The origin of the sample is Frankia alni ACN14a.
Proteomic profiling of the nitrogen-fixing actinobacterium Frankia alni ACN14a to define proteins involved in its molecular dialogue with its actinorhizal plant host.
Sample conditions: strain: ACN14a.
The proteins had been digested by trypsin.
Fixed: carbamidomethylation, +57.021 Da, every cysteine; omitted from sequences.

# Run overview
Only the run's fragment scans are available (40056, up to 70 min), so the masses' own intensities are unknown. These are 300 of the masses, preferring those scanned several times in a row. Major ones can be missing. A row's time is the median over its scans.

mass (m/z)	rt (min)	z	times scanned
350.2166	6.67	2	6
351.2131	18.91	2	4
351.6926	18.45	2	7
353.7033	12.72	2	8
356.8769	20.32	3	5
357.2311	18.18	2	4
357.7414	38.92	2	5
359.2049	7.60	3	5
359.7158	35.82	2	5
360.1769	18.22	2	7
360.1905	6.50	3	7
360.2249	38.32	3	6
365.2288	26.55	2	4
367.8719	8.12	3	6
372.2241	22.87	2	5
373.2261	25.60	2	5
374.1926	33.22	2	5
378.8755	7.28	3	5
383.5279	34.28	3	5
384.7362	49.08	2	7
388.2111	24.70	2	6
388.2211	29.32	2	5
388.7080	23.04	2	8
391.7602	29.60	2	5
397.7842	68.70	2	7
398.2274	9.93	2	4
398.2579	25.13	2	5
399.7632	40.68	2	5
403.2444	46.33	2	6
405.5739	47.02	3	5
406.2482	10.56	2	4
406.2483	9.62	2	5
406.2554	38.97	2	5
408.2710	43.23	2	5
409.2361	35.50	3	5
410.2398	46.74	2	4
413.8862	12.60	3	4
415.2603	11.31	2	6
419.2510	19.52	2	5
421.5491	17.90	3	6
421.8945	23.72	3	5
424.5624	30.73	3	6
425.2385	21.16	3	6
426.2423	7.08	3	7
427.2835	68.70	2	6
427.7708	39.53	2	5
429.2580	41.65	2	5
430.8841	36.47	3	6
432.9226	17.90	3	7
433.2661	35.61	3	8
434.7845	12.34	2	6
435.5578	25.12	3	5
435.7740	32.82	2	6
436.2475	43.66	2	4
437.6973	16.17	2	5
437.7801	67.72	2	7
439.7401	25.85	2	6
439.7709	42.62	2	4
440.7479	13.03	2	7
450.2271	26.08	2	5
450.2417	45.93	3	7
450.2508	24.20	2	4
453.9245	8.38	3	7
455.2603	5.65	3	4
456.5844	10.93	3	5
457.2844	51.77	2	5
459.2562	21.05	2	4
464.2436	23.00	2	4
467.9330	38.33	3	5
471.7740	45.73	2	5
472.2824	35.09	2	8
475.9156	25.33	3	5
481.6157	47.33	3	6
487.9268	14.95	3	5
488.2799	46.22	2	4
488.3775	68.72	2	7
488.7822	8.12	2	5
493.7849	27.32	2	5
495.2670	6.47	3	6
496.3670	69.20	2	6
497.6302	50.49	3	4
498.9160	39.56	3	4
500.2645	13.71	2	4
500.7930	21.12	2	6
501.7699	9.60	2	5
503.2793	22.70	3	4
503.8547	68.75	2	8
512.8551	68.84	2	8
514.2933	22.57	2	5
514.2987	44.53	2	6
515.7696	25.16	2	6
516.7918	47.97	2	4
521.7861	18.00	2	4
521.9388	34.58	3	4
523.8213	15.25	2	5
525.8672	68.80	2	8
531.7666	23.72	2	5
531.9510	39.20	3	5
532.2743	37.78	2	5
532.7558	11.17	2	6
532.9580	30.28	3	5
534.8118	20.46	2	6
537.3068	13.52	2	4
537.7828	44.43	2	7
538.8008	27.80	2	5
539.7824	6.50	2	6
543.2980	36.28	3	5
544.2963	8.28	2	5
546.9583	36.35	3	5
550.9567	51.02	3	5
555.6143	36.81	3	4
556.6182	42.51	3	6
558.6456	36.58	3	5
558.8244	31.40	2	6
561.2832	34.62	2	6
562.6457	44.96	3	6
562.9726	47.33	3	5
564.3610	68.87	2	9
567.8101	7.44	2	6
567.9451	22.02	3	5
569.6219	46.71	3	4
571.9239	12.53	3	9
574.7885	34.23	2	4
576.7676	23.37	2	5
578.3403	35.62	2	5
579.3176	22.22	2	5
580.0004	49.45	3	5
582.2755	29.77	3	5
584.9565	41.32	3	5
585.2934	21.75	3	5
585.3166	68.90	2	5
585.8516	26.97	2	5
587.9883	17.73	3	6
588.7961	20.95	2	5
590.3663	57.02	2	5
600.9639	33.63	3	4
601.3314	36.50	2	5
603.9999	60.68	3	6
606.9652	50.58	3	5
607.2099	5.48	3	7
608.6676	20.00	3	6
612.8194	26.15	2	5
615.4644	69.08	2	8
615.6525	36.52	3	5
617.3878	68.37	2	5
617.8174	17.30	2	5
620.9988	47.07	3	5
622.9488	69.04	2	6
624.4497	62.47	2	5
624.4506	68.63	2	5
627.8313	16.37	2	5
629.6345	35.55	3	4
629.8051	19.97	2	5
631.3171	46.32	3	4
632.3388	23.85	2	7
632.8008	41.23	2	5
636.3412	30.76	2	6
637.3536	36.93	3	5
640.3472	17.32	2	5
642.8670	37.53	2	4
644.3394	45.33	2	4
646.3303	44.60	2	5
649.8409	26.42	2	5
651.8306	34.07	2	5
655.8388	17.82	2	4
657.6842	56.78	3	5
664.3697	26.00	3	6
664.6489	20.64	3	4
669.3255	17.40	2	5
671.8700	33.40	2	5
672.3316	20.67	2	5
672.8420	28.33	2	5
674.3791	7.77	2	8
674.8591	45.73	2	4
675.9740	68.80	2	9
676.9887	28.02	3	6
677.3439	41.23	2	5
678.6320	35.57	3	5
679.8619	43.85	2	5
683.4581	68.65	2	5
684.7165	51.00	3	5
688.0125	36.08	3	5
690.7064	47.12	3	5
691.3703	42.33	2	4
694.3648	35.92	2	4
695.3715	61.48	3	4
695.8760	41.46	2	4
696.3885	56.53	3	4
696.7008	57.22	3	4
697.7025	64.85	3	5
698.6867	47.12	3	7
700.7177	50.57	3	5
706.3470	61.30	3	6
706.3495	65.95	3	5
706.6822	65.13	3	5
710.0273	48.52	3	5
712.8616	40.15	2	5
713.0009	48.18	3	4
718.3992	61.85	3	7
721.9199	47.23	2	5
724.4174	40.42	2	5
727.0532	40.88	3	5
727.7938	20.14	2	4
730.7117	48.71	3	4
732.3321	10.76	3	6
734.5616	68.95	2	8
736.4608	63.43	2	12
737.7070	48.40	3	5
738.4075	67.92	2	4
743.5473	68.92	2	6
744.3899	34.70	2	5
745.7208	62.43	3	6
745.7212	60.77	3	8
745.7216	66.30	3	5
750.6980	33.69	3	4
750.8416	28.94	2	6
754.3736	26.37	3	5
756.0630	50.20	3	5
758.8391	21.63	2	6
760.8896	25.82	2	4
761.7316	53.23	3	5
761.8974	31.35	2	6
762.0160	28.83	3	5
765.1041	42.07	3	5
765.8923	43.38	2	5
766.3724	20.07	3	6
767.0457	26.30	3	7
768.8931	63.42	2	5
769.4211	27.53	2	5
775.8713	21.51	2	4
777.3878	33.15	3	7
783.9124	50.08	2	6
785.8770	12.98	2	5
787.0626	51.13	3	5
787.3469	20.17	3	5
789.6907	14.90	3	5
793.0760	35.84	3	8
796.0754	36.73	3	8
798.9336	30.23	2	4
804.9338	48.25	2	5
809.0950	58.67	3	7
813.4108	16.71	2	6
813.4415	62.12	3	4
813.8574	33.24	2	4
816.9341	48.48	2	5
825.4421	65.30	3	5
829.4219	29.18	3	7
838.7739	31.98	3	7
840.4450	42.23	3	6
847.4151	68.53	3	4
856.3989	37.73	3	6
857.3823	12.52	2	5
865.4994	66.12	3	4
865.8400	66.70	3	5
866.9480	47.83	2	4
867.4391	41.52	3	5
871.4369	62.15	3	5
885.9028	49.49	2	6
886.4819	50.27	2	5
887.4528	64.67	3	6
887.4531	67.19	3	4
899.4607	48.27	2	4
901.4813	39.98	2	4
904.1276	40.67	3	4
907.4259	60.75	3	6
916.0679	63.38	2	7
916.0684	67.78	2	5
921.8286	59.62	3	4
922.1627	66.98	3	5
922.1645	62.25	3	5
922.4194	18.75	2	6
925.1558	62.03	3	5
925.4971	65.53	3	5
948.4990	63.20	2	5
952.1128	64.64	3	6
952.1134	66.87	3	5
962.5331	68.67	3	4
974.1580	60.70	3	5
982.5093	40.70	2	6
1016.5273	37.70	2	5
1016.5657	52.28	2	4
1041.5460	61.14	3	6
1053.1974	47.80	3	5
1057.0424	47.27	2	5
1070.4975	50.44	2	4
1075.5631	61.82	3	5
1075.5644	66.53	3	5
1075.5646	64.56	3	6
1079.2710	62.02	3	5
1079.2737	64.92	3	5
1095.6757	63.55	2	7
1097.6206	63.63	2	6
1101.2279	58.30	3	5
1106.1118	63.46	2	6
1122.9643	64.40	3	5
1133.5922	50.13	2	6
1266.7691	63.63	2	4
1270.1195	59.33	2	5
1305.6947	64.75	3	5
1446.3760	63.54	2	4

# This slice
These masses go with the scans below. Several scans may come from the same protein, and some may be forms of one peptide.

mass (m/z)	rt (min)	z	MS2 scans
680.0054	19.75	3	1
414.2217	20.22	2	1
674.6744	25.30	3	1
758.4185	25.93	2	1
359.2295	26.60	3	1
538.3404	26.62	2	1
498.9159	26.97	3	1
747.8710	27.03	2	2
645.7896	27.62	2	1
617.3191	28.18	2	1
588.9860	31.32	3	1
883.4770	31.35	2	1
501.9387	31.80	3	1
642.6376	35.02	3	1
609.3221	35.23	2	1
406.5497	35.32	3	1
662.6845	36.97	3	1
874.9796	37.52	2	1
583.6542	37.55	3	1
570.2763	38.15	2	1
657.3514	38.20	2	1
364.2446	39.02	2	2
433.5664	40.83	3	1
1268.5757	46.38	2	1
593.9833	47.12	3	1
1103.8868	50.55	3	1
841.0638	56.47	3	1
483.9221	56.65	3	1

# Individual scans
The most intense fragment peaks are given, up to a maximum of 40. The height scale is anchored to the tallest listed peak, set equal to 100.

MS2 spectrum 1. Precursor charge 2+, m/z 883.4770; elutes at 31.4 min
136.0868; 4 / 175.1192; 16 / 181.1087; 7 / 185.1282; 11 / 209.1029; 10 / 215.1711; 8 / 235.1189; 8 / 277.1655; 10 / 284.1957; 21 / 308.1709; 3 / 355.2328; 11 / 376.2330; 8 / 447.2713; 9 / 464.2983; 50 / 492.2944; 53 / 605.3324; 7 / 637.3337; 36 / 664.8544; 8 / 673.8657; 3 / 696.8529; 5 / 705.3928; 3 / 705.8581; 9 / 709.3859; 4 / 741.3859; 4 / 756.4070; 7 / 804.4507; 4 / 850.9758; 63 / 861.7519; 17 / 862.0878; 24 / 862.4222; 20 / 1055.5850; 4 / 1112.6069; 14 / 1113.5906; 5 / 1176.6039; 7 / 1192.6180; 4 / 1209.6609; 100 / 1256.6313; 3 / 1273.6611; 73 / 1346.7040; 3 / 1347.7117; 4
Putative IDs:
- ALVAHPGPAM[+15.9949]VSVTGSVR isolated at M+1 (very strong, 99%)
Source protein: Aldehyde dehydrogenase (FRAAL6022, Q0RD28)
Peak labels:
y1: 175.1192
y7: 705.3928
y8: 804.4507
y12: 1176.6039
y13: 1273.6611
y13²⁺: 637.3337
y14²⁺: 705.8581
y15²⁺: 741.3859
b2: 185.1282
b3: 284.1957
b4: 355.2328
b5: 492.2944
b14: 1347.7117
y11-CH4SO: 1055.5850
y12-CH4SO: 1112.6069
y13-CH4SO: 1209.6609
y13-NH3: 1256.6313
y13-CH4SO²⁺: 605.3324
y14-CH4SO²⁺: 673.8657
y14-H2O²⁺: 696.8529
y15-CH4SO²⁺: 709.3859
a5: 464.2983
precursor-CH4SO²⁺: 850.9758
int. VAH: 308.1709

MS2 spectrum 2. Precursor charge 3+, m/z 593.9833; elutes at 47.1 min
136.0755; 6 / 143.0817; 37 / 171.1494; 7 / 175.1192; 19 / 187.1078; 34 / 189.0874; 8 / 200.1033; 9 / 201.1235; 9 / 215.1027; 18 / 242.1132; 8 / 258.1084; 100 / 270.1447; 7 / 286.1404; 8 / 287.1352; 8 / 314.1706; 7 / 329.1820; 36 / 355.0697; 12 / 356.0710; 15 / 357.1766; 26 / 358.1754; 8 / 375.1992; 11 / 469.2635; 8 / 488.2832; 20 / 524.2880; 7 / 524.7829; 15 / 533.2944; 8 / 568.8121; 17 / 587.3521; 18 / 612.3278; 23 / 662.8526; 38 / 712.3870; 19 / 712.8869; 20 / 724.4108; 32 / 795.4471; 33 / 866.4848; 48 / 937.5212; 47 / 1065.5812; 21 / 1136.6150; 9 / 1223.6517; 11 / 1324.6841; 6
Putative IDs:
- AADVVTSAQAAAHVLAER (very strong, 99%)
Source protein: Pyridoxal phosphate phosphatase (FRAAL5187, Q0RFB9)
Peak labels:
y1: 175.1192
y3: 375.1992
y4: 488.2832
y5: 587.3521
y6: 724.4108
y7: 795.4471
y8: 866.4848
y9: 937.5212
y9²⁺: 469.2635
y10: 1065.5812
y10²⁺: 533.2944
y11: 1136.6150
y11²⁺: 568.8121
y12: 1223.6517
y12²⁺: 612.3278
y13²⁺: 662.8526
y14²⁺: 712.3870
b2: 143.0817
b3: 258.1084
b4: 357.1766
y2-NH3: 287.1352
y3-NH3: 358.1754
y10-H2O²⁺: 524.2880
y10-NH3²⁺: 524.7829
a4: 329.1820
int. DV-CO: 187.1078
int. TS: 189.0874
int. AQ: 200.1033
int. VT: 201.1235
int. DV: 215.1027
int. ADV: 286.1404
int. DVV: 314.1706
y14²⁺+i: 712.8869

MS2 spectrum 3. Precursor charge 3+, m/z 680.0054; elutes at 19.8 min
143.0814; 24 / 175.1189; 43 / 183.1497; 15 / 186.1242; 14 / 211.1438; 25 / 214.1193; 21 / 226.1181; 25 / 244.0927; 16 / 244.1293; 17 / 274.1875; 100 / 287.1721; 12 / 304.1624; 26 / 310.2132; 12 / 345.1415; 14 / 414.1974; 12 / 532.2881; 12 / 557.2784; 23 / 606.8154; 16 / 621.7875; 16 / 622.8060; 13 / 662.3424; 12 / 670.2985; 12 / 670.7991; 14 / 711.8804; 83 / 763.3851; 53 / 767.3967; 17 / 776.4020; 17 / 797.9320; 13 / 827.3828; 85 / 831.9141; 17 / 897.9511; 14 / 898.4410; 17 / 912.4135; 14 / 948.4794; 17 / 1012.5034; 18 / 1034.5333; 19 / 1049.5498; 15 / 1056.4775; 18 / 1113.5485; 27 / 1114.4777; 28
Putative IDs:
- AATDQEPLVTGKPEAAM[+15.9949]HR (very strong, 99%)
Source protein: Pyridoxal phosphate phosphatase (FRAAL5187, Q0RFB9)
Peak labels:
y1: 175.1189
y7: 827.3828
y7²⁺: 414.1974
y9: 1012.5034
y10: 1113.5485
y10²⁺: 557.2784
y11²⁺: 606.8154
y13²⁺: 711.8804
y14²⁺: 776.4020
y16²⁺: 897.9511
y17²⁺: 948.4794
b2: 143.0814
b3: 244.1293
y7-CH4SO: 763.3851
y10-CH4SO: 1049.5498
y14-H2O²⁺: 767.3967
y15-NH3²⁺: 831.9141
b3-H2O: 226.1181
int. PL-CO: 183.1497
int. GK: 186.1242
int. PL: 211.1438
int. DQ: 244.0927
int. TGK: 287.1721
int. PLV: 310.2132
int. TDQ: 345.1415

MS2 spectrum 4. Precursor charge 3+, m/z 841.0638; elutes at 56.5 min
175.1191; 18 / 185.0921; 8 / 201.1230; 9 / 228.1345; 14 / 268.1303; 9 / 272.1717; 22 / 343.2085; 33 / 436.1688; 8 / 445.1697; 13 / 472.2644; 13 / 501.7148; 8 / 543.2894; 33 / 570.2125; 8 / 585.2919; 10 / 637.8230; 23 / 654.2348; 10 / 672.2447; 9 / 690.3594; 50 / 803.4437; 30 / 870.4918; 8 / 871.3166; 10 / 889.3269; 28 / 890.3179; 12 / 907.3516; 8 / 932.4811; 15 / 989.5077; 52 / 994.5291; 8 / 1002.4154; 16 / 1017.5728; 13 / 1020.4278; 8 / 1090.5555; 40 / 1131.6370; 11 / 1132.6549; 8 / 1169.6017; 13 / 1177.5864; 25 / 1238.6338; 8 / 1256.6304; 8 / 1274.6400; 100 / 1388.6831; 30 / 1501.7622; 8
Putative IDs:
- QSADGETMSILNPSTGELFAEAPR (very strong, 99%)
Source protein: Aldehyde dehydrogenase (FRAAL6022, Q0RD28)
Peak labels:
y1: 175.1191
y2: 272.1717
y3: 343.2085
y5: 543.2894
y6: 690.3594
y7: 803.4437
y8: 932.4811
y9: 989.5077
y10: 1090.5555
y11: 1177.5864
y12: 1274.6400
y12²⁺: 637.8230
y13: 1388.6831
y14: 1501.7622
b9: 907.3516
b10: 1020.4278
y12-H2O: 1256.6304
b6-H2O: 570.2125
b7-NH3: 672.2447
b9-NH3: 890.3179
b10-H2O: 1002.4154
int. PS: 185.0921
int. SI: 201.1230
int. LN: 228.1345
int. PSTGEL: 585.2919

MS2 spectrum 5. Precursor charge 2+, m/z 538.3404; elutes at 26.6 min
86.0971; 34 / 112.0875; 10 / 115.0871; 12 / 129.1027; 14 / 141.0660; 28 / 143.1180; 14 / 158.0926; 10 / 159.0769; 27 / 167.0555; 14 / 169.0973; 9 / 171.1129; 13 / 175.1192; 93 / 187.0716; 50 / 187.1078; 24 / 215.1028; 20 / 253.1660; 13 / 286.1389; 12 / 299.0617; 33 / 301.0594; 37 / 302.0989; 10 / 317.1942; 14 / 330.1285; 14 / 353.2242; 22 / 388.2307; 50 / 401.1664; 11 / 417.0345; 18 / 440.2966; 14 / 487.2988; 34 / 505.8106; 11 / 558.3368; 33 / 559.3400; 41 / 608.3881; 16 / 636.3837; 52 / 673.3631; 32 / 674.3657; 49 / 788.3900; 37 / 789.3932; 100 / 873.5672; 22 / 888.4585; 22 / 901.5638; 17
Putative IDs:
- GLLRPAPPVR (very strong, 99%)
Source protein: Pyridoxal phosphate phosphatase (FRAAL5187, Q0RFB9)
Peak labels:
y1: 175.1192
y6: 636.3837
b2: 171.1129
b4: 440.2966
b6: 608.3881
b7²⁺: 353.2242
b9: 901.5638
y1-NH3: 158.0926
y7-NH3²⁺: 388.2307
a2: 143.1180
a9: 873.5672
immonium L/I: 86.0971
immonium R-NH3: 112.0875
Probably mixed in: ADVDDAVAAAR/2 at m/z 537.27, with b2 187.0716, b3 286.1389, y3 317.1942, b4 401.1664, y5 487.2988, y6 558.3368, y7 673.3631, y8 788.3900

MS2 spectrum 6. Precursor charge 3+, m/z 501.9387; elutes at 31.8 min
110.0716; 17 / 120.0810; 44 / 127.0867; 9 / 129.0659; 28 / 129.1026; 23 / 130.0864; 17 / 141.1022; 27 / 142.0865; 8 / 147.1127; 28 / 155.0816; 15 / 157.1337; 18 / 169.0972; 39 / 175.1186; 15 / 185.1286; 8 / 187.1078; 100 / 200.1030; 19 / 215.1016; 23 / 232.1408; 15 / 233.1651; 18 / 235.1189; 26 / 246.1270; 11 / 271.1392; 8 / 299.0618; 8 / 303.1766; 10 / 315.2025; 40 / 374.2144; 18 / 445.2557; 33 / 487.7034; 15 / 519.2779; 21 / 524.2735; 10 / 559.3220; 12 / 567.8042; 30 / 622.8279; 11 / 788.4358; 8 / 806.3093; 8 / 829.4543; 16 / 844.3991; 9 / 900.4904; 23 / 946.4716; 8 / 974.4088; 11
Putative IDs:
- GAAAVPHAAEAIAAAGR (very strong, 99%)
Source protein: Pyridoxal phosphate phosphatase (FRAAL5187, Q0RFB9)
Peak labels:
y1: 175.1186
y2: 232.1408
y3: 303.1766
y4: 374.2144
y5: 445.2557
y9: 829.4543
y10: 900.4904
y11²⁺: 519.2779
y12²⁺: 567.8042
b2: 129.0659
b3: 200.1030
b4: 271.1392
b11: 946.4716
immonium H: 110.0716

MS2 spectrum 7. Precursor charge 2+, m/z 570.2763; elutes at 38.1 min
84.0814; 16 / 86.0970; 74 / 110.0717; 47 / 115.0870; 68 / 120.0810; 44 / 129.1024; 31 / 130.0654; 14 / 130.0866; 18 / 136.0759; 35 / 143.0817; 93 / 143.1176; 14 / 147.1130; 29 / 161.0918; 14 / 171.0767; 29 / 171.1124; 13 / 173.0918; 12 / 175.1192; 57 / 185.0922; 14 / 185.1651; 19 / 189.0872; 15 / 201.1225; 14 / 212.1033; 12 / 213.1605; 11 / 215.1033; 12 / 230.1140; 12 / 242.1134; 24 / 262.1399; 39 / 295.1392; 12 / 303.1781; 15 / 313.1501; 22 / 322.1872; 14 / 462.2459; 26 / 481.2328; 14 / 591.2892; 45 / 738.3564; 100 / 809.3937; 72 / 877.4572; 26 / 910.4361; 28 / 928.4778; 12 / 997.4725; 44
Putative IDs:
- AASTAFETWR (very strong, 99%)
Source protein: Aldehyde dehydrogenase (FRAAL6022, Q0RD28)
Peak labels:
y1: 175.1192
y3: 462.2459
y4: 591.2892
y5: 738.3564
y6: 809.3937
y7: 910.4361
y8: 997.4725
b2: 143.0817
b3: 230.1140
b3-H2O: 212.1033
b4-H2O: 313.1501
a2: 115.0870
int. ST-CO: 161.0918
int. ST-H2O: 171.0767
int. TA: 173.0918
int. ST: 189.0872
immonium F: 120.0810

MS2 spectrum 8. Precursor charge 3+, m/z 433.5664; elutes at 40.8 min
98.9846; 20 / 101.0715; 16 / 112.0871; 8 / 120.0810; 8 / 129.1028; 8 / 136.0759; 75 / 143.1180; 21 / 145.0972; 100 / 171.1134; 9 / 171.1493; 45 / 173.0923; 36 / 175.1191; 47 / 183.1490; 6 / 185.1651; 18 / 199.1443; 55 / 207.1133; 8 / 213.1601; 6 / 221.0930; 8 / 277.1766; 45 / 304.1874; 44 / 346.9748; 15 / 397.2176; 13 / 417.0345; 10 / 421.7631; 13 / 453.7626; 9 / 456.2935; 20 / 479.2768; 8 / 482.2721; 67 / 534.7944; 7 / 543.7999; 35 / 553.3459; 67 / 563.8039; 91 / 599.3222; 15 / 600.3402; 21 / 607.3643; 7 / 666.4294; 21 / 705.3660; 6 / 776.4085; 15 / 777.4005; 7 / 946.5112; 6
Putative IDs:
- TAYGIADYLRR (very strong, 99%)
Source protein: CoA-binding enzyme (FRAAL5058, Q0RFP3)
Peak labels:
y1: 175.1191
y4: 607.3643
y4²⁺: 304.1874
y6²⁺: 397.2176
y7²⁺: 453.7626
y8²⁺: 482.2721
y9²⁺: 563.8039
y10²⁺: 599.3222
b2: 173.0923
y5-NH3: 705.3660
y6-NH3: 776.4085
y8-NH3: 946.5112
a2: 145.0972
int. GI-CO: 143.1180
int. GI: 171.1134
int. YG: 221.0930
immonium R-NH3: 112.0871
immonium Y: 136.0759

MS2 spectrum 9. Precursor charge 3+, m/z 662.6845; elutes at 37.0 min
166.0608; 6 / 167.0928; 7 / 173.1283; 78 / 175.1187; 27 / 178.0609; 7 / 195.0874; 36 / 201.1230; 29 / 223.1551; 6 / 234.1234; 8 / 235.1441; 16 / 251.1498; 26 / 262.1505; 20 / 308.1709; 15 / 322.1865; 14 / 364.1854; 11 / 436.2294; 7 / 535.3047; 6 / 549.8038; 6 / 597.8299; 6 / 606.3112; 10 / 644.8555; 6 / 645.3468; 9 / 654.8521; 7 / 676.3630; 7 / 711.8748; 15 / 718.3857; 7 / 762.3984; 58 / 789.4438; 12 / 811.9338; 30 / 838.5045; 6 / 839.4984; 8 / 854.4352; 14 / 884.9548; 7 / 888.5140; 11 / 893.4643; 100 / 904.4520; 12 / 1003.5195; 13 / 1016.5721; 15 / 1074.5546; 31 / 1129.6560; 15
Putative IDs:
- TVYVTNNALRPPAEVADR (strong, 90%)
Source protein: Pyridoxal phosphate phosphatase (FRAAL5187, Q0RFB9)
Peak labels:
y1: 175.1187
y8: 854.4352
y11²⁺: 597.8299
y12²⁺: 654.8521
y13²⁺: 711.8748
y14²⁺: 762.3984
y15²⁺: 811.9338
y16²⁺: 893.4643
b2: 201.1230
b3: 364.1854
y16-NH3²⁺: 884.9548
a2: 173.1283

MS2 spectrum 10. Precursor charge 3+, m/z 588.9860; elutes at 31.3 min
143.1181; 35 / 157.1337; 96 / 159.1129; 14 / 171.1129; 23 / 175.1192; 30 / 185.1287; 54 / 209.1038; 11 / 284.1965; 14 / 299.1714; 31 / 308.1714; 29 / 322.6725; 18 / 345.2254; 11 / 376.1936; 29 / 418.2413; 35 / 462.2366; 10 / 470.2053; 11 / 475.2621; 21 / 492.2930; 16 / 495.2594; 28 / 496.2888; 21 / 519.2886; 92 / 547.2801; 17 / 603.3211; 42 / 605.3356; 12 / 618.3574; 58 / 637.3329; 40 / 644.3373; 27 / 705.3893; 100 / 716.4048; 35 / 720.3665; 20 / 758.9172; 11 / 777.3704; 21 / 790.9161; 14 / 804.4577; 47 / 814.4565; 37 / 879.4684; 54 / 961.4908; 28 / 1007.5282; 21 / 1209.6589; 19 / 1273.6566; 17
Putative IDs:
- ALVAHPGPAM[+15.9949]VSVTGSVR (very strong, 99%)
Source protein: Aldehyde dehydrogenase (FRAAL6022, Q0RD28)
Peak labels:
y1: 175.1192
y4: 418.2413
y5: 519.2886
y6: 618.3574
y7: 705.3893
y8: 804.4577
y13: 1273.6566
y13²⁺: 637.3329
y16²⁺: 790.9161
b2: 185.1287
b3: 284.1965
b5: 492.2930
b9: 814.4565
b10: 961.4908
y13-CH4SO: 1209.6589
y13-CH4SO²⁺: 605.3356
y16-CH4SO²⁺: 758.9172
a2: 157.1337
int. VA-CO: 143.1181
int. VA: 171.1129
int. AH: 209.1038
int. VAH: 308.1714
int. PGPAM[+15.9949]: 470.2053

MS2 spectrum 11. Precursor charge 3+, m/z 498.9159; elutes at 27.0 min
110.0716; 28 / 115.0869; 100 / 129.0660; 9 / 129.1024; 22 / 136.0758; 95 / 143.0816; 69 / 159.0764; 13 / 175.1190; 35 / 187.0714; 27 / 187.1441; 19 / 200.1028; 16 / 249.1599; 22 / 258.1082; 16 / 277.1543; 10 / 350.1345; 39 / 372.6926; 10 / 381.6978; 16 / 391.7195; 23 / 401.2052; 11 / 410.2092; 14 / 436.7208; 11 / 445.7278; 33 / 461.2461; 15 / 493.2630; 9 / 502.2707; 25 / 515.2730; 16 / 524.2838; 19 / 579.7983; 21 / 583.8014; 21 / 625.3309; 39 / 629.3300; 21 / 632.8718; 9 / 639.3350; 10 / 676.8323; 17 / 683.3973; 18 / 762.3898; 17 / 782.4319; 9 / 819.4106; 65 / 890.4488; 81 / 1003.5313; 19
Putative IDs:
- AAGEYLAGHTSYVR (very strong, 99%)
Source protein: Aldehyde dehydrogenase (FRAAL6022, Q0RD28)
Peak labels:
y1: 175.1190
y4: 524.2838
y5: 625.3309
y6: 762.3898
y6²⁺: 381.6978
y7: 819.4106
y7²⁺: 410.2092
y8: 890.4488
y8²⁺: 445.7278
y9: 1003.5313
y9²⁺: 502.2707
y10²⁺: 583.8014
y12²⁺: 676.8323
b2: 143.0816
b3: 200.1028
y6-H2O²⁺: 372.6926
y7-H2O²⁺: 401.2052
y8-H2O²⁺: 436.7208
y9-H2O²⁺: 493.2630
a2: 115.0869
int. AG: 129.0660
int. GE-CO: 159.0764
int. GE: 187.0714
int. YL-CO: 249.1599
int. AGE: 258.1082
int. YL: 277.1543
int. GEY: 350.1345
immonium H: 110.0716
immonium Y: 136.0758

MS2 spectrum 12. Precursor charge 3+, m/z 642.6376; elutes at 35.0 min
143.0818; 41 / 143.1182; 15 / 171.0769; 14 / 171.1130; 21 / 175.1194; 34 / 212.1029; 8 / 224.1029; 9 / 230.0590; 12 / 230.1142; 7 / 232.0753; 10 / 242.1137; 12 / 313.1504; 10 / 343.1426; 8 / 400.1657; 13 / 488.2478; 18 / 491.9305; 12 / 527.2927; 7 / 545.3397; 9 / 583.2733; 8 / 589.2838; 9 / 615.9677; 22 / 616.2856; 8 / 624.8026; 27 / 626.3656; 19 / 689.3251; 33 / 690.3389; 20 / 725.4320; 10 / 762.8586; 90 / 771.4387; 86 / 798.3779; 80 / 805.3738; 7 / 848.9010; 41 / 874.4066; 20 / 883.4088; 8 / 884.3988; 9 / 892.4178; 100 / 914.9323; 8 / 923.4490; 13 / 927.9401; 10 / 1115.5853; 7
Compared with scan 7, this peptide measures about 786.35 Da heavier. Recurring here: that scan's b2, b3 and y1.
Putative IDs:
- AASTAFETWRDTTPSER (very strong, 99%)
Source protein: Aldehyde dehydrogenase (FRAAL6022, Q0RD28)
Peak labels:
y1: 175.1194
y4: 488.2478
y6: 690.3389
y7: 805.3738
y10²⁺: 624.8026
y11²⁺: 689.3251
y12²⁺: 762.8586
y13²⁺: 798.3779
y14²⁺: 848.9010
y15²⁺: 892.4178
y16²⁺: 927.9401
b2: 143.0818
b3: 230.1142
y10-NH3²⁺: 616.2856
y15-H2O²⁺: 883.4088
b3-H2O: 212.1029
b4-H2O: 313.1504

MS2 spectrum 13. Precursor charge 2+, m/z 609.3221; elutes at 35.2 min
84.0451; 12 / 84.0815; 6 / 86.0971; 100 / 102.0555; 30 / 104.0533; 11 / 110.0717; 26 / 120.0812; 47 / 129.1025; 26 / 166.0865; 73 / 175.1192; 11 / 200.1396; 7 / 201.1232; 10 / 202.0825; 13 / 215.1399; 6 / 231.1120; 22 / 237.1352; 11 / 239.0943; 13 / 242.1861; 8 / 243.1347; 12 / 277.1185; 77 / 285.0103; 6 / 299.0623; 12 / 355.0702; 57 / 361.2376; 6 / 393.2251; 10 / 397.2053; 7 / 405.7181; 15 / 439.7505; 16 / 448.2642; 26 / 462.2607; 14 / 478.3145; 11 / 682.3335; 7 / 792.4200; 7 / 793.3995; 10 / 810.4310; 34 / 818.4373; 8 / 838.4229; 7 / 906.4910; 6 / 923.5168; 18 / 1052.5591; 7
Putative IDs:
- IKHVMSNIEF (very strong, 99%)
Source protein: Aldehyde dehydrogenase (FRAAL6022, Q0RD28)
Peak labels:
y1: 166.0865
b2: 242.1861
b4: 478.3145
b7: 810.4310
b7²⁺: 405.7181
b8: 923.5168
b8²⁺: 462.2607
b9: 1052.5591
y2-H2O: 277.1185
b3-H2O: 361.2376
b7-H2O: 792.4200
b7-NH3: 793.3995
b7-NH3²⁺: 397.2053
b8-NH3: 906.4910
int. SN: 202.0825
int. IE-CO: 215.1399
int. HV: 237.1352
int. IE: 243.1347
immonium E-H2O: 84.0451
immonium K-NH3: 84.0815
immonium L/I: 86.0971
immonium E: 102.0555
immonium M: 104.0533
immonium H: 110.0717
immonium F: 120.0812

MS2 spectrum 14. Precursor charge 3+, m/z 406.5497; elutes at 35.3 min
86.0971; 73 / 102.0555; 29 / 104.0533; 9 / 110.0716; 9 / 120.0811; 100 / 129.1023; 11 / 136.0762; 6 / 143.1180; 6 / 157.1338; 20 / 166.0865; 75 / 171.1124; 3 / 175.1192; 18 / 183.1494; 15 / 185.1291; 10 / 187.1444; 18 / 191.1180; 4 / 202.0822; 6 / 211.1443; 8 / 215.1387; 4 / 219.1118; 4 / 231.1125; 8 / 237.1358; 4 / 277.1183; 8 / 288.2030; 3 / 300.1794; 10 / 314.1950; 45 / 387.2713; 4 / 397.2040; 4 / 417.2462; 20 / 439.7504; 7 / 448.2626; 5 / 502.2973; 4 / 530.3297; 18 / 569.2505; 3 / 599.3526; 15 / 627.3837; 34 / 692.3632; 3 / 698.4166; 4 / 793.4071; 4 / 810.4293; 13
Putative IDs:
- IKHVMSNIEF (weak, 60%)
- anything else (weak, 40%)
Source protein: Aldehyde dehydrogenase (FRAAL6022, Q0RD28), if the peptide is right
Peak labels:
y1: 166.0865
b7: 810.4293
y2-H2O: 277.1183
b7-NH3: 793.4071
b7-NH3²⁺: 397.2040
int. SN: 202.0822
int. HV: 237.1358
immonium L/I: 86.0971
immonium E: 102.0555
immonium M: 104.0533
immonium H: 110.0716
immonium F: 120.0811
Probably mixed in: IAPLLER/2 at m/z 406.26, with y1 175.1192, b2 185.1291, y3 417.2462, y4 530.3297, y5 627.3837, y6 698.4166

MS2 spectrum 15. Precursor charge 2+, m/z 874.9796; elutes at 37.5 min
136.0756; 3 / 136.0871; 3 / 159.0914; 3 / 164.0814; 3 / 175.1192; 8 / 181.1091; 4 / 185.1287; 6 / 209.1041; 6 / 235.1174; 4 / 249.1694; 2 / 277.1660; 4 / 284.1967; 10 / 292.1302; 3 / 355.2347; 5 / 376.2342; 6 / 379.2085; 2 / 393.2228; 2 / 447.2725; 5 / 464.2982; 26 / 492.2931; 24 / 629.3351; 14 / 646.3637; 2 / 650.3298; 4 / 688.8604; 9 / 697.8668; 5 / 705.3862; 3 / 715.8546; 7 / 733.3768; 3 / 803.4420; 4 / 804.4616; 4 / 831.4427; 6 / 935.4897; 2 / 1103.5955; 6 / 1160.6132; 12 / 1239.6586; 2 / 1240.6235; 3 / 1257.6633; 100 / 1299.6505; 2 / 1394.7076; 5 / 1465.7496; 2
Compared with scan 10, the neutral mass is about 15.99 Da lighter. Shared peaks include scan 10's b2, b3, b5, y1, y7 and y8. Shifted by that mass, divided by the ion's charge: that scan's y13 to 1257.6633, y13²⁺ to 629.3351.
Putative IDs:
- ALVAHPGPAMVSVTGSVR (very strong, 99%)
Source protein: Aldehyde dehydrogenase (FRAAL6022, Q0RD28)
Peak labels:
y1: 175.1192
y7: 705.3862
y8: 804.4616
y9: 935.4897
y11: 1103.5955
y12: 1160.6132
y13: 1257.6633
y13²⁺: 629.3351
y14: 1394.7076
y14²⁺: 697.8668
y15: 1465.7496
y15²⁺: 733.3768
b2: 185.1287
b3: 284.1967
b4: 355.2347
b5: 492.2931
b7: 646.3637
y13-H2O: 1239.6586
y13-NH3: 1240.6235
y14-H2O²⁺: 688.8604
a5: 464.2982
int. AH-CO: 181.1091
int. AH: 209.1041
int. HP: 235.1174

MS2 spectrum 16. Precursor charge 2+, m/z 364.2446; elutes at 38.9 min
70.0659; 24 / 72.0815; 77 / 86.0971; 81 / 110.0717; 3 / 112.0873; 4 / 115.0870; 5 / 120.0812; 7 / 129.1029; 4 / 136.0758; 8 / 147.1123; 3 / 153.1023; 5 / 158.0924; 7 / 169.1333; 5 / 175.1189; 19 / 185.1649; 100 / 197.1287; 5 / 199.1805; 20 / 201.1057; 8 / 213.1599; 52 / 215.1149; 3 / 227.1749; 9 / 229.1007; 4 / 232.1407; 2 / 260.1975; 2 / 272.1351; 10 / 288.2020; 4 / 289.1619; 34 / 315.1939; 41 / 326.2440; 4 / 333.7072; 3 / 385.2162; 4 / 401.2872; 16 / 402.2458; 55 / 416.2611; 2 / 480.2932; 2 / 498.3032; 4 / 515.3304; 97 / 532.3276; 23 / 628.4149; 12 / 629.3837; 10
Putative IDs:
- VLLLGGR (very strong, 98%)
Source protein: Pyridoxal phosphate phosphatase (FRAAL5187, Q0RFB9)
Peak labels:
y1: 175.1189
y2: 232.1407
y3: 289.1619
y4: 402.2458
y5: 515.3304
y6: 628.4149
b2: 213.1599
b3: 326.2440
y1-NH3: 158.0924
y2-NH3: 215.1149
y3-NH3: 272.1351
y4-NH3: 385.2162
y5-NH3: 498.3032
a2: 185.1649
int. LL-CO: 199.1805
int. LL: 227.1749
immonium V: 72.0815
immonium L/I: 86.0971
immonium R-NH3: 112.0873

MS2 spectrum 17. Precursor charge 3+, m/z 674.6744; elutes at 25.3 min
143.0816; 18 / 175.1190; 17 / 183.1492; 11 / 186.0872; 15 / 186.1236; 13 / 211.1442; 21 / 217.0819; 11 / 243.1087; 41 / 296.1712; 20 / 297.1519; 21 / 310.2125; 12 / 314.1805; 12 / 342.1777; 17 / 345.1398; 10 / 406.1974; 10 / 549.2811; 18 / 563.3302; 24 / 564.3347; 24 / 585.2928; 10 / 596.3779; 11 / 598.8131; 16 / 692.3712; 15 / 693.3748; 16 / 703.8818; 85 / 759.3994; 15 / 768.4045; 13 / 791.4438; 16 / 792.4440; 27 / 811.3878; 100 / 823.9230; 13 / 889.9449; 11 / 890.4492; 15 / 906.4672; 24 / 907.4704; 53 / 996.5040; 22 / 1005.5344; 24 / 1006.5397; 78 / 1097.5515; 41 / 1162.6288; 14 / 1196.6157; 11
Against scan 3, the neutral mass is about 15.99 Da lighter. Shared peaks include scan 3's b2 and y1. Shifted by that mass, divided by the ion's charge: that scan's y7 to 811.3878, y7²⁺ to 406.1974, y9 to 996.5040, y10 to 1097.5515, y10²⁺ to 549.2811.
Putative IDs:
- AATDQEPLVTGKPEAAMHR (very strong, 99%)
Source protein: Pyridoxal phosphate phosphatase (FRAAL5187, Q0RFB9)
Peak labels:
y1: 175.1190
y5: 585.2928
y7: 811.3878
y7²⁺: 406.1974
y9: 996.5040
y10: 1097.5515
y10²⁺: 549.2811
y11: 1196.6157
y11²⁺: 598.8131
y13²⁺: 703.8818
y14²⁺: 768.4045
y16²⁺: 889.9449
b2: 143.0816
y14-H2O²⁺: 759.3994
y15-NH3²⁺: 823.9230
int. PL-CO: 183.1492
int. GK: 186.1236
int. PL: 211.1442
int. TD: 217.0819
int. PLV: 310.2125
int. TDQ: 345.1398
int. PLVTGK: 596.3779
y16²⁺+i: 890.4492
Probably mixed in: ANGVVDVEPYRK/2 at m/z 673.86, with b2 186.0872, b3 243.1087, b4 342.1777, y4 563.3302, y5 692.3712, y6 791.4438, y7 906.4672, y8 1005.5344

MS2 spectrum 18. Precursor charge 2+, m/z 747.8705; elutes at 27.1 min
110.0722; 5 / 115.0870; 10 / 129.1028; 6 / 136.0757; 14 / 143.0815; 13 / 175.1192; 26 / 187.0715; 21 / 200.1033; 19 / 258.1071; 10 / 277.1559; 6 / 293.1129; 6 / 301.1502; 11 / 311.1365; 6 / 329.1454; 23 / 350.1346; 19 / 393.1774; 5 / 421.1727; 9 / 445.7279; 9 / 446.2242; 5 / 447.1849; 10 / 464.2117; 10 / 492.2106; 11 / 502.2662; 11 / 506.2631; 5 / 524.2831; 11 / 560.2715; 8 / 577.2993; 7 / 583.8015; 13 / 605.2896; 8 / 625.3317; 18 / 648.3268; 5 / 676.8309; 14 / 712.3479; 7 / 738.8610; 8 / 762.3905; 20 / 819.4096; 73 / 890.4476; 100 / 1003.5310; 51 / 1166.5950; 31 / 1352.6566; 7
The same neutral mass as scan 11, at another charge and at about the same time. Shared peaks include scan 11's y6, y7, y8, y8²⁺, y9, y9²⁺, y10²⁺ and y12²⁺.
Putative IDs:
- AAGEYLAGHTSYVR (very strong, 99%)
Source protein: Aldehyde dehydrogenase (FRAAL6022, Q0RD28)
Peak labels:
y1: 175.1192
y4: 524.2831
y5: 625.3317
y6: 762.3905
y7: 819.4096
y8: 890.4476
y8²⁺: 445.7279
y9: 1003.5310
y9²⁺: 502.2662
y10: 1166.5950
y10²⁺: 583.8015
y11²⁺: 648.3268
y12: 1352.6566
y12²⁺: 676.8309
y13²⁺: 712.3479
b2: 143.0815
b3: 200.1033
b4: 329.1454
b5: 492.2106
b6: 605.2896
b4-H2O: 311.1365
a2: 115.0870
a4: 301.1502
a5: 464.2117
a6: 577.2993
precursor-H2O²⁺: 738.8610
int. GE: 187.0715
int. AGE: 258.1071
int. YL: 277.1559
int. EY: 293.1129
int. GEY: 350.1346
int. AGEY: 421.1727
immonium H: 110.0722
immonium Y: 136.0757

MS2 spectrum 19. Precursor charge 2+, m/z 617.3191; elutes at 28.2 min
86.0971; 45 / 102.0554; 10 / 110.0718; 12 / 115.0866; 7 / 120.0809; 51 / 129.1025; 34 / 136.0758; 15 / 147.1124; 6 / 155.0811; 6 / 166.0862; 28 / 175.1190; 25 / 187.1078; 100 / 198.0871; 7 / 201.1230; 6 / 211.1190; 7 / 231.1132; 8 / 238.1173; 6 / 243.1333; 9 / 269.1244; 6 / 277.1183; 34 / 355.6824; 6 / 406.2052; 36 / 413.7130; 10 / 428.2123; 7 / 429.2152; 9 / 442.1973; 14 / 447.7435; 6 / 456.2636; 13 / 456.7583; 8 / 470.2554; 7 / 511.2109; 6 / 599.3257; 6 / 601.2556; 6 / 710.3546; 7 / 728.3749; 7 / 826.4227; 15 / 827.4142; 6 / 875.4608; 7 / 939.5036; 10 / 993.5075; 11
Compared with scan 13, the neutral mass is about 15.99 Da heavier. Recurring here: that scan's y1. Shifted by that mass, divided by the ion's charge: scan 13's b7 to 826.4227, b7²⁺ to 413.7130, b8 to 939.5036, b8²⁺ to 470.2554.
Putative IDs:
- IKHVM[+15.9949]SNIEF (strong, 90%)
Source protein: Aldehyde dehydrogenase (FRAAL6022, Q0RD28)
Peak labels:
y1: 166.0862
b7: 826.4227
b7²⁺: 413.7130
b8: 939.5036
b8²⁺: 470.2554
y2-H2O: 277.1183
immonium L/I: 86.0971
immonium E: 102.0554
immonium H: 110.0718
immonium F: 120.0809

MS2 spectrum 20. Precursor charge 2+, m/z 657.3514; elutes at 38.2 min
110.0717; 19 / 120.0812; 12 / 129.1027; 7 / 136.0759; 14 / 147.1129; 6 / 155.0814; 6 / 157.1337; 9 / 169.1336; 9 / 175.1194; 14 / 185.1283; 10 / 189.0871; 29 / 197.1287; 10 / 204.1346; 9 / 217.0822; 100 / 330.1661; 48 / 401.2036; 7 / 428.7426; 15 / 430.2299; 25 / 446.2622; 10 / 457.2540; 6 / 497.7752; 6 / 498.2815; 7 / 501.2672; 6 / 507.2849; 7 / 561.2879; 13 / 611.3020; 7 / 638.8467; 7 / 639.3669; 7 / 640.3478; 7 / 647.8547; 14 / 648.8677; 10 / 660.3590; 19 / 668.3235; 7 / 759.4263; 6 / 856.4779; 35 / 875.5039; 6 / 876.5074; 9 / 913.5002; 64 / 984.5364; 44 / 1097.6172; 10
Putative IDs:
- SELAGPVVDEAVK (very strong, 99%)
Source protein: CoA-binding enzyme (FRAAL5058, Q0RFP3)
Peak labels:
y1: 147.1129
y4: 446.2622
y5: 561.2879
y6: 660.3590
y7: 759.4263
y8: 856.4779
y8²⁺: 428.7426
y9: 913.5002
y9²⁺: 457.2540
y10: 984.5364
y11: 1097.6172
b2: 217.0822
b3: 330.1661
b4: 401.2036
y1-H2O: 129.1027
a2: 189.0871
int. GP: 155.0814
int. LA-CO: 157.1337
int. PV-CO: 169.1336
int. LA: 185.1283
int. PV: 197.1287
int. PVVDEA: 611.3020

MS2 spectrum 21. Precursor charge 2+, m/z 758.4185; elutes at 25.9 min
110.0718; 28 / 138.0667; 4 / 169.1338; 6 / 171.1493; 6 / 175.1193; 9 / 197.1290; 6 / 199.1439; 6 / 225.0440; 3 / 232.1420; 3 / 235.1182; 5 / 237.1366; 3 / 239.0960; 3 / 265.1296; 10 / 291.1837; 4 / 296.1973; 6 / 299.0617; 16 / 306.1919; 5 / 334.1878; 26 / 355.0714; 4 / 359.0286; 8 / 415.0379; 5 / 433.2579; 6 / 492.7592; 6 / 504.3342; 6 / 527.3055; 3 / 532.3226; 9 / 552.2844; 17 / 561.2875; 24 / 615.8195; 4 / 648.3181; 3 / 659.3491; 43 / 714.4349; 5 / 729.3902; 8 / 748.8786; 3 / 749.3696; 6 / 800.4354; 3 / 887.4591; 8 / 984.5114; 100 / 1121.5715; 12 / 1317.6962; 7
Putative IDs:
- VVPVHPSAPTVAGER (very strong, 99%)
Source protein: CoA-binding enzyme (FRAAL5058, Q0RFP3)
Peak labels:
y1: 175.1193
y7: 729.3902
y9: 887.4591
y10: 984.5114
y10²⁺: 492.7592
y11: 1121.5715
y11²⁺: 561.2875
y13: 1317.6962
y13²⁺: 659.3491
b2: 199.1439
b3: 296.1973
b5: 532.3226
y11-H2O²⁺: 552.2844
a2: 171.1493
int. VP-CO: 169.1338
int. VP: 197.1290
int. HP: 235.1182
int. VH: 237.1366
int. PVH: 334.1878
int. VPVH: 433.2579
immonium H: 110.0718

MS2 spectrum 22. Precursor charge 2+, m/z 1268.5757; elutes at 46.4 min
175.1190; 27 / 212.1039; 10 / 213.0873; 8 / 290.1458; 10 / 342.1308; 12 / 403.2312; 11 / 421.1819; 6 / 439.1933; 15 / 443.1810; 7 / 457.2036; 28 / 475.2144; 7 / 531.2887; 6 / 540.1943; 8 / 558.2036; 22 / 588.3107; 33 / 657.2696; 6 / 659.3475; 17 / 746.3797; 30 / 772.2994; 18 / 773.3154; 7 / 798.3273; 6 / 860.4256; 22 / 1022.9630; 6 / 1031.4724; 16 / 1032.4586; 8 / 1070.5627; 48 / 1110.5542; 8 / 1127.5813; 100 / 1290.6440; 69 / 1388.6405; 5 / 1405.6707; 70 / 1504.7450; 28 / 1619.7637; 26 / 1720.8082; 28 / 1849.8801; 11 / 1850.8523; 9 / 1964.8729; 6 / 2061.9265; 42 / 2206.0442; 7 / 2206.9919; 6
Putative IDs:
- GTATGSPDETDVDYGPLNSAGQLDR (very strong, 99%)
Source protein: Aldehyde dehydrogenase (FRAAL6022, Q0RD28)
Peak labels:
y1: 175.1190
y2: 290.1458
y3: 403.2312
y4: 531.2887
y5: 588.3107
y6: 659.3475
y7: 746.3797
y8: 860.4256
y10: 1070.5627
y11: 1127.5813
y12: 1290.6440
y13: 1405.6707
y14: 1504.7450
y15: 1619.7637
y16: 1720.8082
y18: 1964.8729
y19: 2061.9265
y19²⁺: 1031.4724
b6: 475.2144
y11-NH3: 1110.5542
y13-NH3: 1388.6405
y19-NH3²⁺: 1022.9630
b3-H2O: 212.1039
b6-H2O: 457.2036
b9-H2O: 798.3273
int. PD: 213.0873
int. PDE: 342.1308
int. PDET: 443.1810
int. PDETD: 558.2036
int. PDETDV: 657.2696

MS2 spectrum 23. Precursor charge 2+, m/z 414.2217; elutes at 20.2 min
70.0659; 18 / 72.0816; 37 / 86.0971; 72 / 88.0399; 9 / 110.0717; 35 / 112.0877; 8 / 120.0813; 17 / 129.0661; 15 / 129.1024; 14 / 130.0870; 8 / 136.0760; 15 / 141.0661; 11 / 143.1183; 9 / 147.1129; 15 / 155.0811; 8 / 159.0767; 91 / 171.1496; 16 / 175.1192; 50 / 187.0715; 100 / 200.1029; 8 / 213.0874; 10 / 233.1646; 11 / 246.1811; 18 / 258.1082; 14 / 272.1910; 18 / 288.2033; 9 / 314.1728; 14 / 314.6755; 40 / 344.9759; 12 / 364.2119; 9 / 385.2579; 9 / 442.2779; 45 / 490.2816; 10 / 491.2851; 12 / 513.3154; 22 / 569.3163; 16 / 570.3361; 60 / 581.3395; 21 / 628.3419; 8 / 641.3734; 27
Putative IDs:
- DAAGAGPLR (very strong, 99%)
Source protein: Pyridoxal phosphate phosphatase (FRAAL5187, Q0RFB9)
Peak labels:
y1: 175.1192
y2: 288.2033
y3: 385.2579
y4: 442.2779
y5: 513.3154
y6: 570.3361
y7: 641.3734
b2: 187.0715
b3: 258.1082
a1: 88.0399
a2: 159.0767
int. AG: 129.0661
int. GP: 155.0811
int. AAG: 200.1029
immonium P: 70.0659
immonium L/I: 86.0971
immonium R-NH3: 112.0877

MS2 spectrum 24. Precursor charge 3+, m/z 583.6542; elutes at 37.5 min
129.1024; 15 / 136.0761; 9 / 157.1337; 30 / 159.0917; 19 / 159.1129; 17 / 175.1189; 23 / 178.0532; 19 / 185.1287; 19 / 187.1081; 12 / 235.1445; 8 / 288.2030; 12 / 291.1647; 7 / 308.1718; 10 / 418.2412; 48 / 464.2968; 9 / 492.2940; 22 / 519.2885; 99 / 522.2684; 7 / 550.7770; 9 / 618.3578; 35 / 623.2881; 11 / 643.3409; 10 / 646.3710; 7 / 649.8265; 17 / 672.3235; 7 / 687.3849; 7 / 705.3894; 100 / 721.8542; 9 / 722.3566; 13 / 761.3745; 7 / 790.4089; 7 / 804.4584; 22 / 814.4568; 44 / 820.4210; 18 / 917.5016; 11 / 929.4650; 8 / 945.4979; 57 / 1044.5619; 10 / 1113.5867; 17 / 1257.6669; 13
The same neutral mass as scan 15, at another charge and at about the same time. Recurring here: scan 15's b2, b5, b7, y1, y7, y8 and y13.
Putative IDs:
- ALVAHPGPAMVSVTGSVR (very strong, 99%)
Source protein: Aldehyde dehydrogenase (FRAAL6022, Q0RD28)
Peak labels:
y1: 175.1189
y4: 418.2412
y5: 519.2885
y6: 618.3578
y7: 705.3894
y8: 804.4584
y13: 1257.6669
b2: 185.1287
b5: 492.2940
b7: 646.3710
b9: 814.4568
b10: 945.4979
b11: 1044.5619
y7-H2O: 687.3849
b12-H2O: 1113.5867
a2: 157.1337
a5: 464.2968
a10: 917.5016
int. VS-CO: 159.1129
int. VS: 187.1081
int. VAH: 308.1718

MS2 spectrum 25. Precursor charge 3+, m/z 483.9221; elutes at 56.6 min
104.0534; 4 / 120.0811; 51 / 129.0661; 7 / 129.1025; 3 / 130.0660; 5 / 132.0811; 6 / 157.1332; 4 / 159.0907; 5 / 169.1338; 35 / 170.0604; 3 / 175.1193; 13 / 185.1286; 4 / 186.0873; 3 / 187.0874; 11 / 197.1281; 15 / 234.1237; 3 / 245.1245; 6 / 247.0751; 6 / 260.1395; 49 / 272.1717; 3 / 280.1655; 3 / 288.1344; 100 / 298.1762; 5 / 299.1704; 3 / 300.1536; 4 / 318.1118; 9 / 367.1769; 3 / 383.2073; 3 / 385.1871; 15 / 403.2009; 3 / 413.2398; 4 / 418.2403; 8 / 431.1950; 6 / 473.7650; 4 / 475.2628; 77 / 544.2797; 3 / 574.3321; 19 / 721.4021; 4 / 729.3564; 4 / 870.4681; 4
Putative IDs:
- MDAILANFVGGVSR (very strong, 99%)
Source protein: Aldehyde dehydrogenase (FRAAL6022, Q0RD28)
Peak labels:
y1: 175.1193
y4: 418.2403
y5: 475.2628
y6: 574.3321
y7: 721.4021
b2: 247.0751
b3: 318.1118
b4: 431.1950
b5: 544.2797
b7: 729.3564
y2-NH3: 245.1245
a4: 403.2009
int. AI-CO: 157.1332
int. AI: 185.1286
int. AN: 186.0873
int. LAN: 299.1704
int. DAI: 300.1536
int. DAIL: 413.2398
immonium M: 104.0534
immonium F: 120.0811

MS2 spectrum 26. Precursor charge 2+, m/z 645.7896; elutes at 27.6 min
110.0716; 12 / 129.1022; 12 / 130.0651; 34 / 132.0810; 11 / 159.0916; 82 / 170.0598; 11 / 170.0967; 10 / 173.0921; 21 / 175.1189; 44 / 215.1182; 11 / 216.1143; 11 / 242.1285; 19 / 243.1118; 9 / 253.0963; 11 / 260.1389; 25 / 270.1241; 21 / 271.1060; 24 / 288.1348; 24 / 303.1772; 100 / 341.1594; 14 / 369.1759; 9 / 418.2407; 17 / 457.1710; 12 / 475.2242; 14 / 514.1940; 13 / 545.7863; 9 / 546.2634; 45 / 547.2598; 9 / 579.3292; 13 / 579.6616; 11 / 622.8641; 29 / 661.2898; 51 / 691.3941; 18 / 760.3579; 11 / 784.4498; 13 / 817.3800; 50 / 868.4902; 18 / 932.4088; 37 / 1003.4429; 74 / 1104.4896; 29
Putative IDs:
- WTADGVDAGDQR (very strong, 99%)
Source protein: Pyridoxal phosphate phosphatase (FRAAL5187, Q0RFB9)
Peak labels:
y1: 175.1189
y2: 303.1772
y4: 475.2242
y5: 546.2634
y6: 661.2898
y7: 760.3579
y8: 817.3800
y9: 932.4088
y10: 1003.4429
y11: 1104.4896
b2: 288.1348
b2-H2O: 270.1241
b3-H2O: 341.1594
a2: 260.1389
int. TA: 173.0921
immonium W: 159.0916

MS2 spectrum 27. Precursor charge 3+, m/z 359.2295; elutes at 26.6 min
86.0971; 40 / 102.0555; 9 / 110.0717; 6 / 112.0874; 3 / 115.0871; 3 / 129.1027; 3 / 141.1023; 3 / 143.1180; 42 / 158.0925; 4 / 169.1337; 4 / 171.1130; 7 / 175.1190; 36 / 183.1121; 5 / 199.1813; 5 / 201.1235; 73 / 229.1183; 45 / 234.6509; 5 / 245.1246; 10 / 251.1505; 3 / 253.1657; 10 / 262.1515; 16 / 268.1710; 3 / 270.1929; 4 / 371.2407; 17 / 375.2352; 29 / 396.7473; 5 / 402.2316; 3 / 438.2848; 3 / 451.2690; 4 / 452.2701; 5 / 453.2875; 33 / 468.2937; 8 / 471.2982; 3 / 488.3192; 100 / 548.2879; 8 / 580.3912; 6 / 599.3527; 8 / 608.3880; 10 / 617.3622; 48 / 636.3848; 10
Same neutral mass as scan 5, in a different charge state and at about the same time. The peaks in common include scan 5's b2, b6, y1 and y6.
Putative IDs:
- GLLRPAPPVR (very strong, 99%)
Source protein: Pyridoxal phosphate phosphatase (FRAAL5187, Q0RFB9)
Peak labels:
y1: 175.1190
y3: 371.2407
y4: 468.2937
y4²⁺: 234.6509
y6: 636.3848
y7²⁺: 396.7473
y8²⁺: 453.2875
b2: 171.1130
b6: 608.3880
y1-NH3: 158.0925
y4-NH3: 451.2690
a2: 143.1180
a6: 580.3912
int. LRPA: 438.2848
immonium L/I: 86.0971
immonium R-NH3: 112.0874

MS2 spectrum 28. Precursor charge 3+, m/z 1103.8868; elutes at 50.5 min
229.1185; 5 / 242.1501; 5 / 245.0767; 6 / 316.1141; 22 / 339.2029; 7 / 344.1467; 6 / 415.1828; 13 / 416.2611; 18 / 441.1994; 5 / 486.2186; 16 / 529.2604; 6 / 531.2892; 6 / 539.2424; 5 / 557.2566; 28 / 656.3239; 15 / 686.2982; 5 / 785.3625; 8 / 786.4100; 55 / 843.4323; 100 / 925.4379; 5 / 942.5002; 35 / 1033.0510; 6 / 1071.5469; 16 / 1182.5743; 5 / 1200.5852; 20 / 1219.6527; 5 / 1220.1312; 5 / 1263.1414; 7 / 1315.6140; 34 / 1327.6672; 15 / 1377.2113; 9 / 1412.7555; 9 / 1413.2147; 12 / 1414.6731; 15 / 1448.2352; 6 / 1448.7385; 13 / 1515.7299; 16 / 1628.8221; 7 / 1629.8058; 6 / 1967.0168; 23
Putative IDs:
- ADEVAAVESANTGKPLQLTVDEEVGPSADQIR (very strong, 99%)
Source protein: Aldehyde dehydrogenase (FRAAL6022, Q0RD28)
Peak labels:
y3: 416.2611
y4: 531.2892
y7: 786.4100
y8: 843.4323
y9: 942.5002
y10: 1071.5469
y11: 1200.5852
y12: 1315.6140
y13: 1414.6731
y14: 1515.7299
y15: 1628.8221
y18: 1967.0168
y24²⁺: 1263.1414
y25²⁺: 1327.6672
y26²⁺: 1377.2113
y28²⁺: 1448.2352
b3: 316.1141
b4: 415.1828
b5: 486.2186
b6: 557.2566
b7: 656.3239
b8: 785.3625
y11-H2O: 1182.5743
b6-H2O: 539.2424
a6: 529.2604
int. EV: 229.1185
int. LQ: 242.1501
int. DE: 245.0767
int. PLQ: 339.2029
int. DEV: 344.1467
y28²⁺+i: 1448.7385

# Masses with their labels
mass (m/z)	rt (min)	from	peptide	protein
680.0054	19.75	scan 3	AATDQEPLVTGKPEAAM[+15.9949]HR	Pyridoxal phosphate phosphatase (Q0RFB9)
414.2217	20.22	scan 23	DAAGAGPLR	Pyridoxal phosphate phosphatase (Q0RFB9)
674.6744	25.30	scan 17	AATDQEPLVTGKPEAAMHR	Pyridoxal phosphate phosphatase (Q0RFB9)
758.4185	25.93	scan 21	VVPVHPSAPTVAGER	CoA-binding enzyme (Q0RFP3)
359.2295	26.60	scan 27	GLLRPAPPVR	Pyridoxal phosphate phosphatase (Q0RFB9)
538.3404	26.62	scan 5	GLLRPAPPVR	Pyridoxal phosphate phosphatase (Q0RFB9)
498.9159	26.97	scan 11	AAGEYLAGHTSYVR	Aldehyde dehydrogenase (Q0RD28)
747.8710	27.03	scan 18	AAGEYLAGHTSYVR	Aldehyde dehydrogenase (Q0RD28)
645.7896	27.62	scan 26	WTADGVDAGDQR	Pyridoxal phosphate phosphatase (Q0RFB9)
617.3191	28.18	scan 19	IKHVM[+15.9949]SNIEF	Aldehyde dehydrogenase (Q0RD28)
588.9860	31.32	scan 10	ALVAHPGPAM[+15.9949]VSVTGSVR	Aldehyde dehydrogenase (Q0RD28)
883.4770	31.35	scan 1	ALVAHPGPAM[+15.9949]VSVTGSVR isolated at M+1	Aldehyde dehydrogenase (Q0RD28)
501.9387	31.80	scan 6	GAAAVPHAAEAIAAAGR	Pyridoxal phosphate phosphatase (Q0RFB9)
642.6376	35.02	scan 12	AASTAFETWRDTTPSER	Aldehyde dehydrogenase (Q0RD28)
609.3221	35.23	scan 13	IKHVMSNIEF	Aldehyde dehydrogenase (Q0RD28)
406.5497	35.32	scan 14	IKHVMSNIEF (uncertain)	Aldehyde dehydrogenase (Q0RD28), if the peptide is right
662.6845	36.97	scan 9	TVYVTNNALRPPAEVADR	Pyridoxal phosphate phosphatase (Q0RFB9)
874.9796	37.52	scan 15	ALVAHPGPAMVSVTGSVR	Aldehyde dehydrogenase (Q0RD28)
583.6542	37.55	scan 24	ALVAHPGPAMVSVTGSVR	Aldehyde dehydrogenase (Q0RD28)
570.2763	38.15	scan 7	AASTAFETWR	Aldehyde dehydrogenase (Q0RD28)
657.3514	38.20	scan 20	SELAGPVVDEAVK	CoA-binding enzyme (Q0RFP3)
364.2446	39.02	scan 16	VLLLGGR	Pyridoxal phosphate phosphatase (Q0RFB9)
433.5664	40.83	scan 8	TAYGIADYLRR	CoA-binding enzyme (Q0RFP3)
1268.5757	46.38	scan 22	GTATGSPDETDVDYGPLNSAGQLDR	Aldehyde dehydrogenase (Q0RD28)
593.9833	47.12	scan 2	AADVVTSAQAAAHVLAER	Pyridoxal phosphate phosphatase (Q0RFB9)
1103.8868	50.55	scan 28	ADEVAAVESANTGKPLQLTVDEEVGPSADQIR	Aldehyde dehydrogenase (Q0RD28)
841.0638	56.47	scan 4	QSADGETMSILNPSTGELFAEAPR	Aldehyde dehydrogenase (Q0RD28)
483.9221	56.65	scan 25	MDAILANFVGGVSR	Aldehyde dehydrogenase (Q0RD28)

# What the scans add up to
- Scans 1, 4, 7, 10, 11, 12, 13, 15, 18, 19, 22, 24, 25 and 28: 9 peptides of Aldehyde dehydrogenase (FRAAL6022, Q0RD28). These scans cover residues 1-38, 50-66, 81-112, 125-138, 212-229, 308-332 and 467-476 of its 476 residues. Scan 14 may belong here too.
- Scans 2, 3, 5, 6, 9, 16, 17, 23, 26 and 27: 8 peptides of Pyridoxal phosphate phosphatase (FRAAL5187, Q0RFB9). These scans cover residues 6-14, 38-54, 59-76, 86-103, 110-116, 194-212, 275-284 and 310-321 of its 380 residues.
- Scans 8, 20 and 21: 3 peptides of CoA-binding enzyme (FRAAL5058, Q0RFP3). These scans cover residues 35-45, 50-64 and 85-97 of its 144 residues.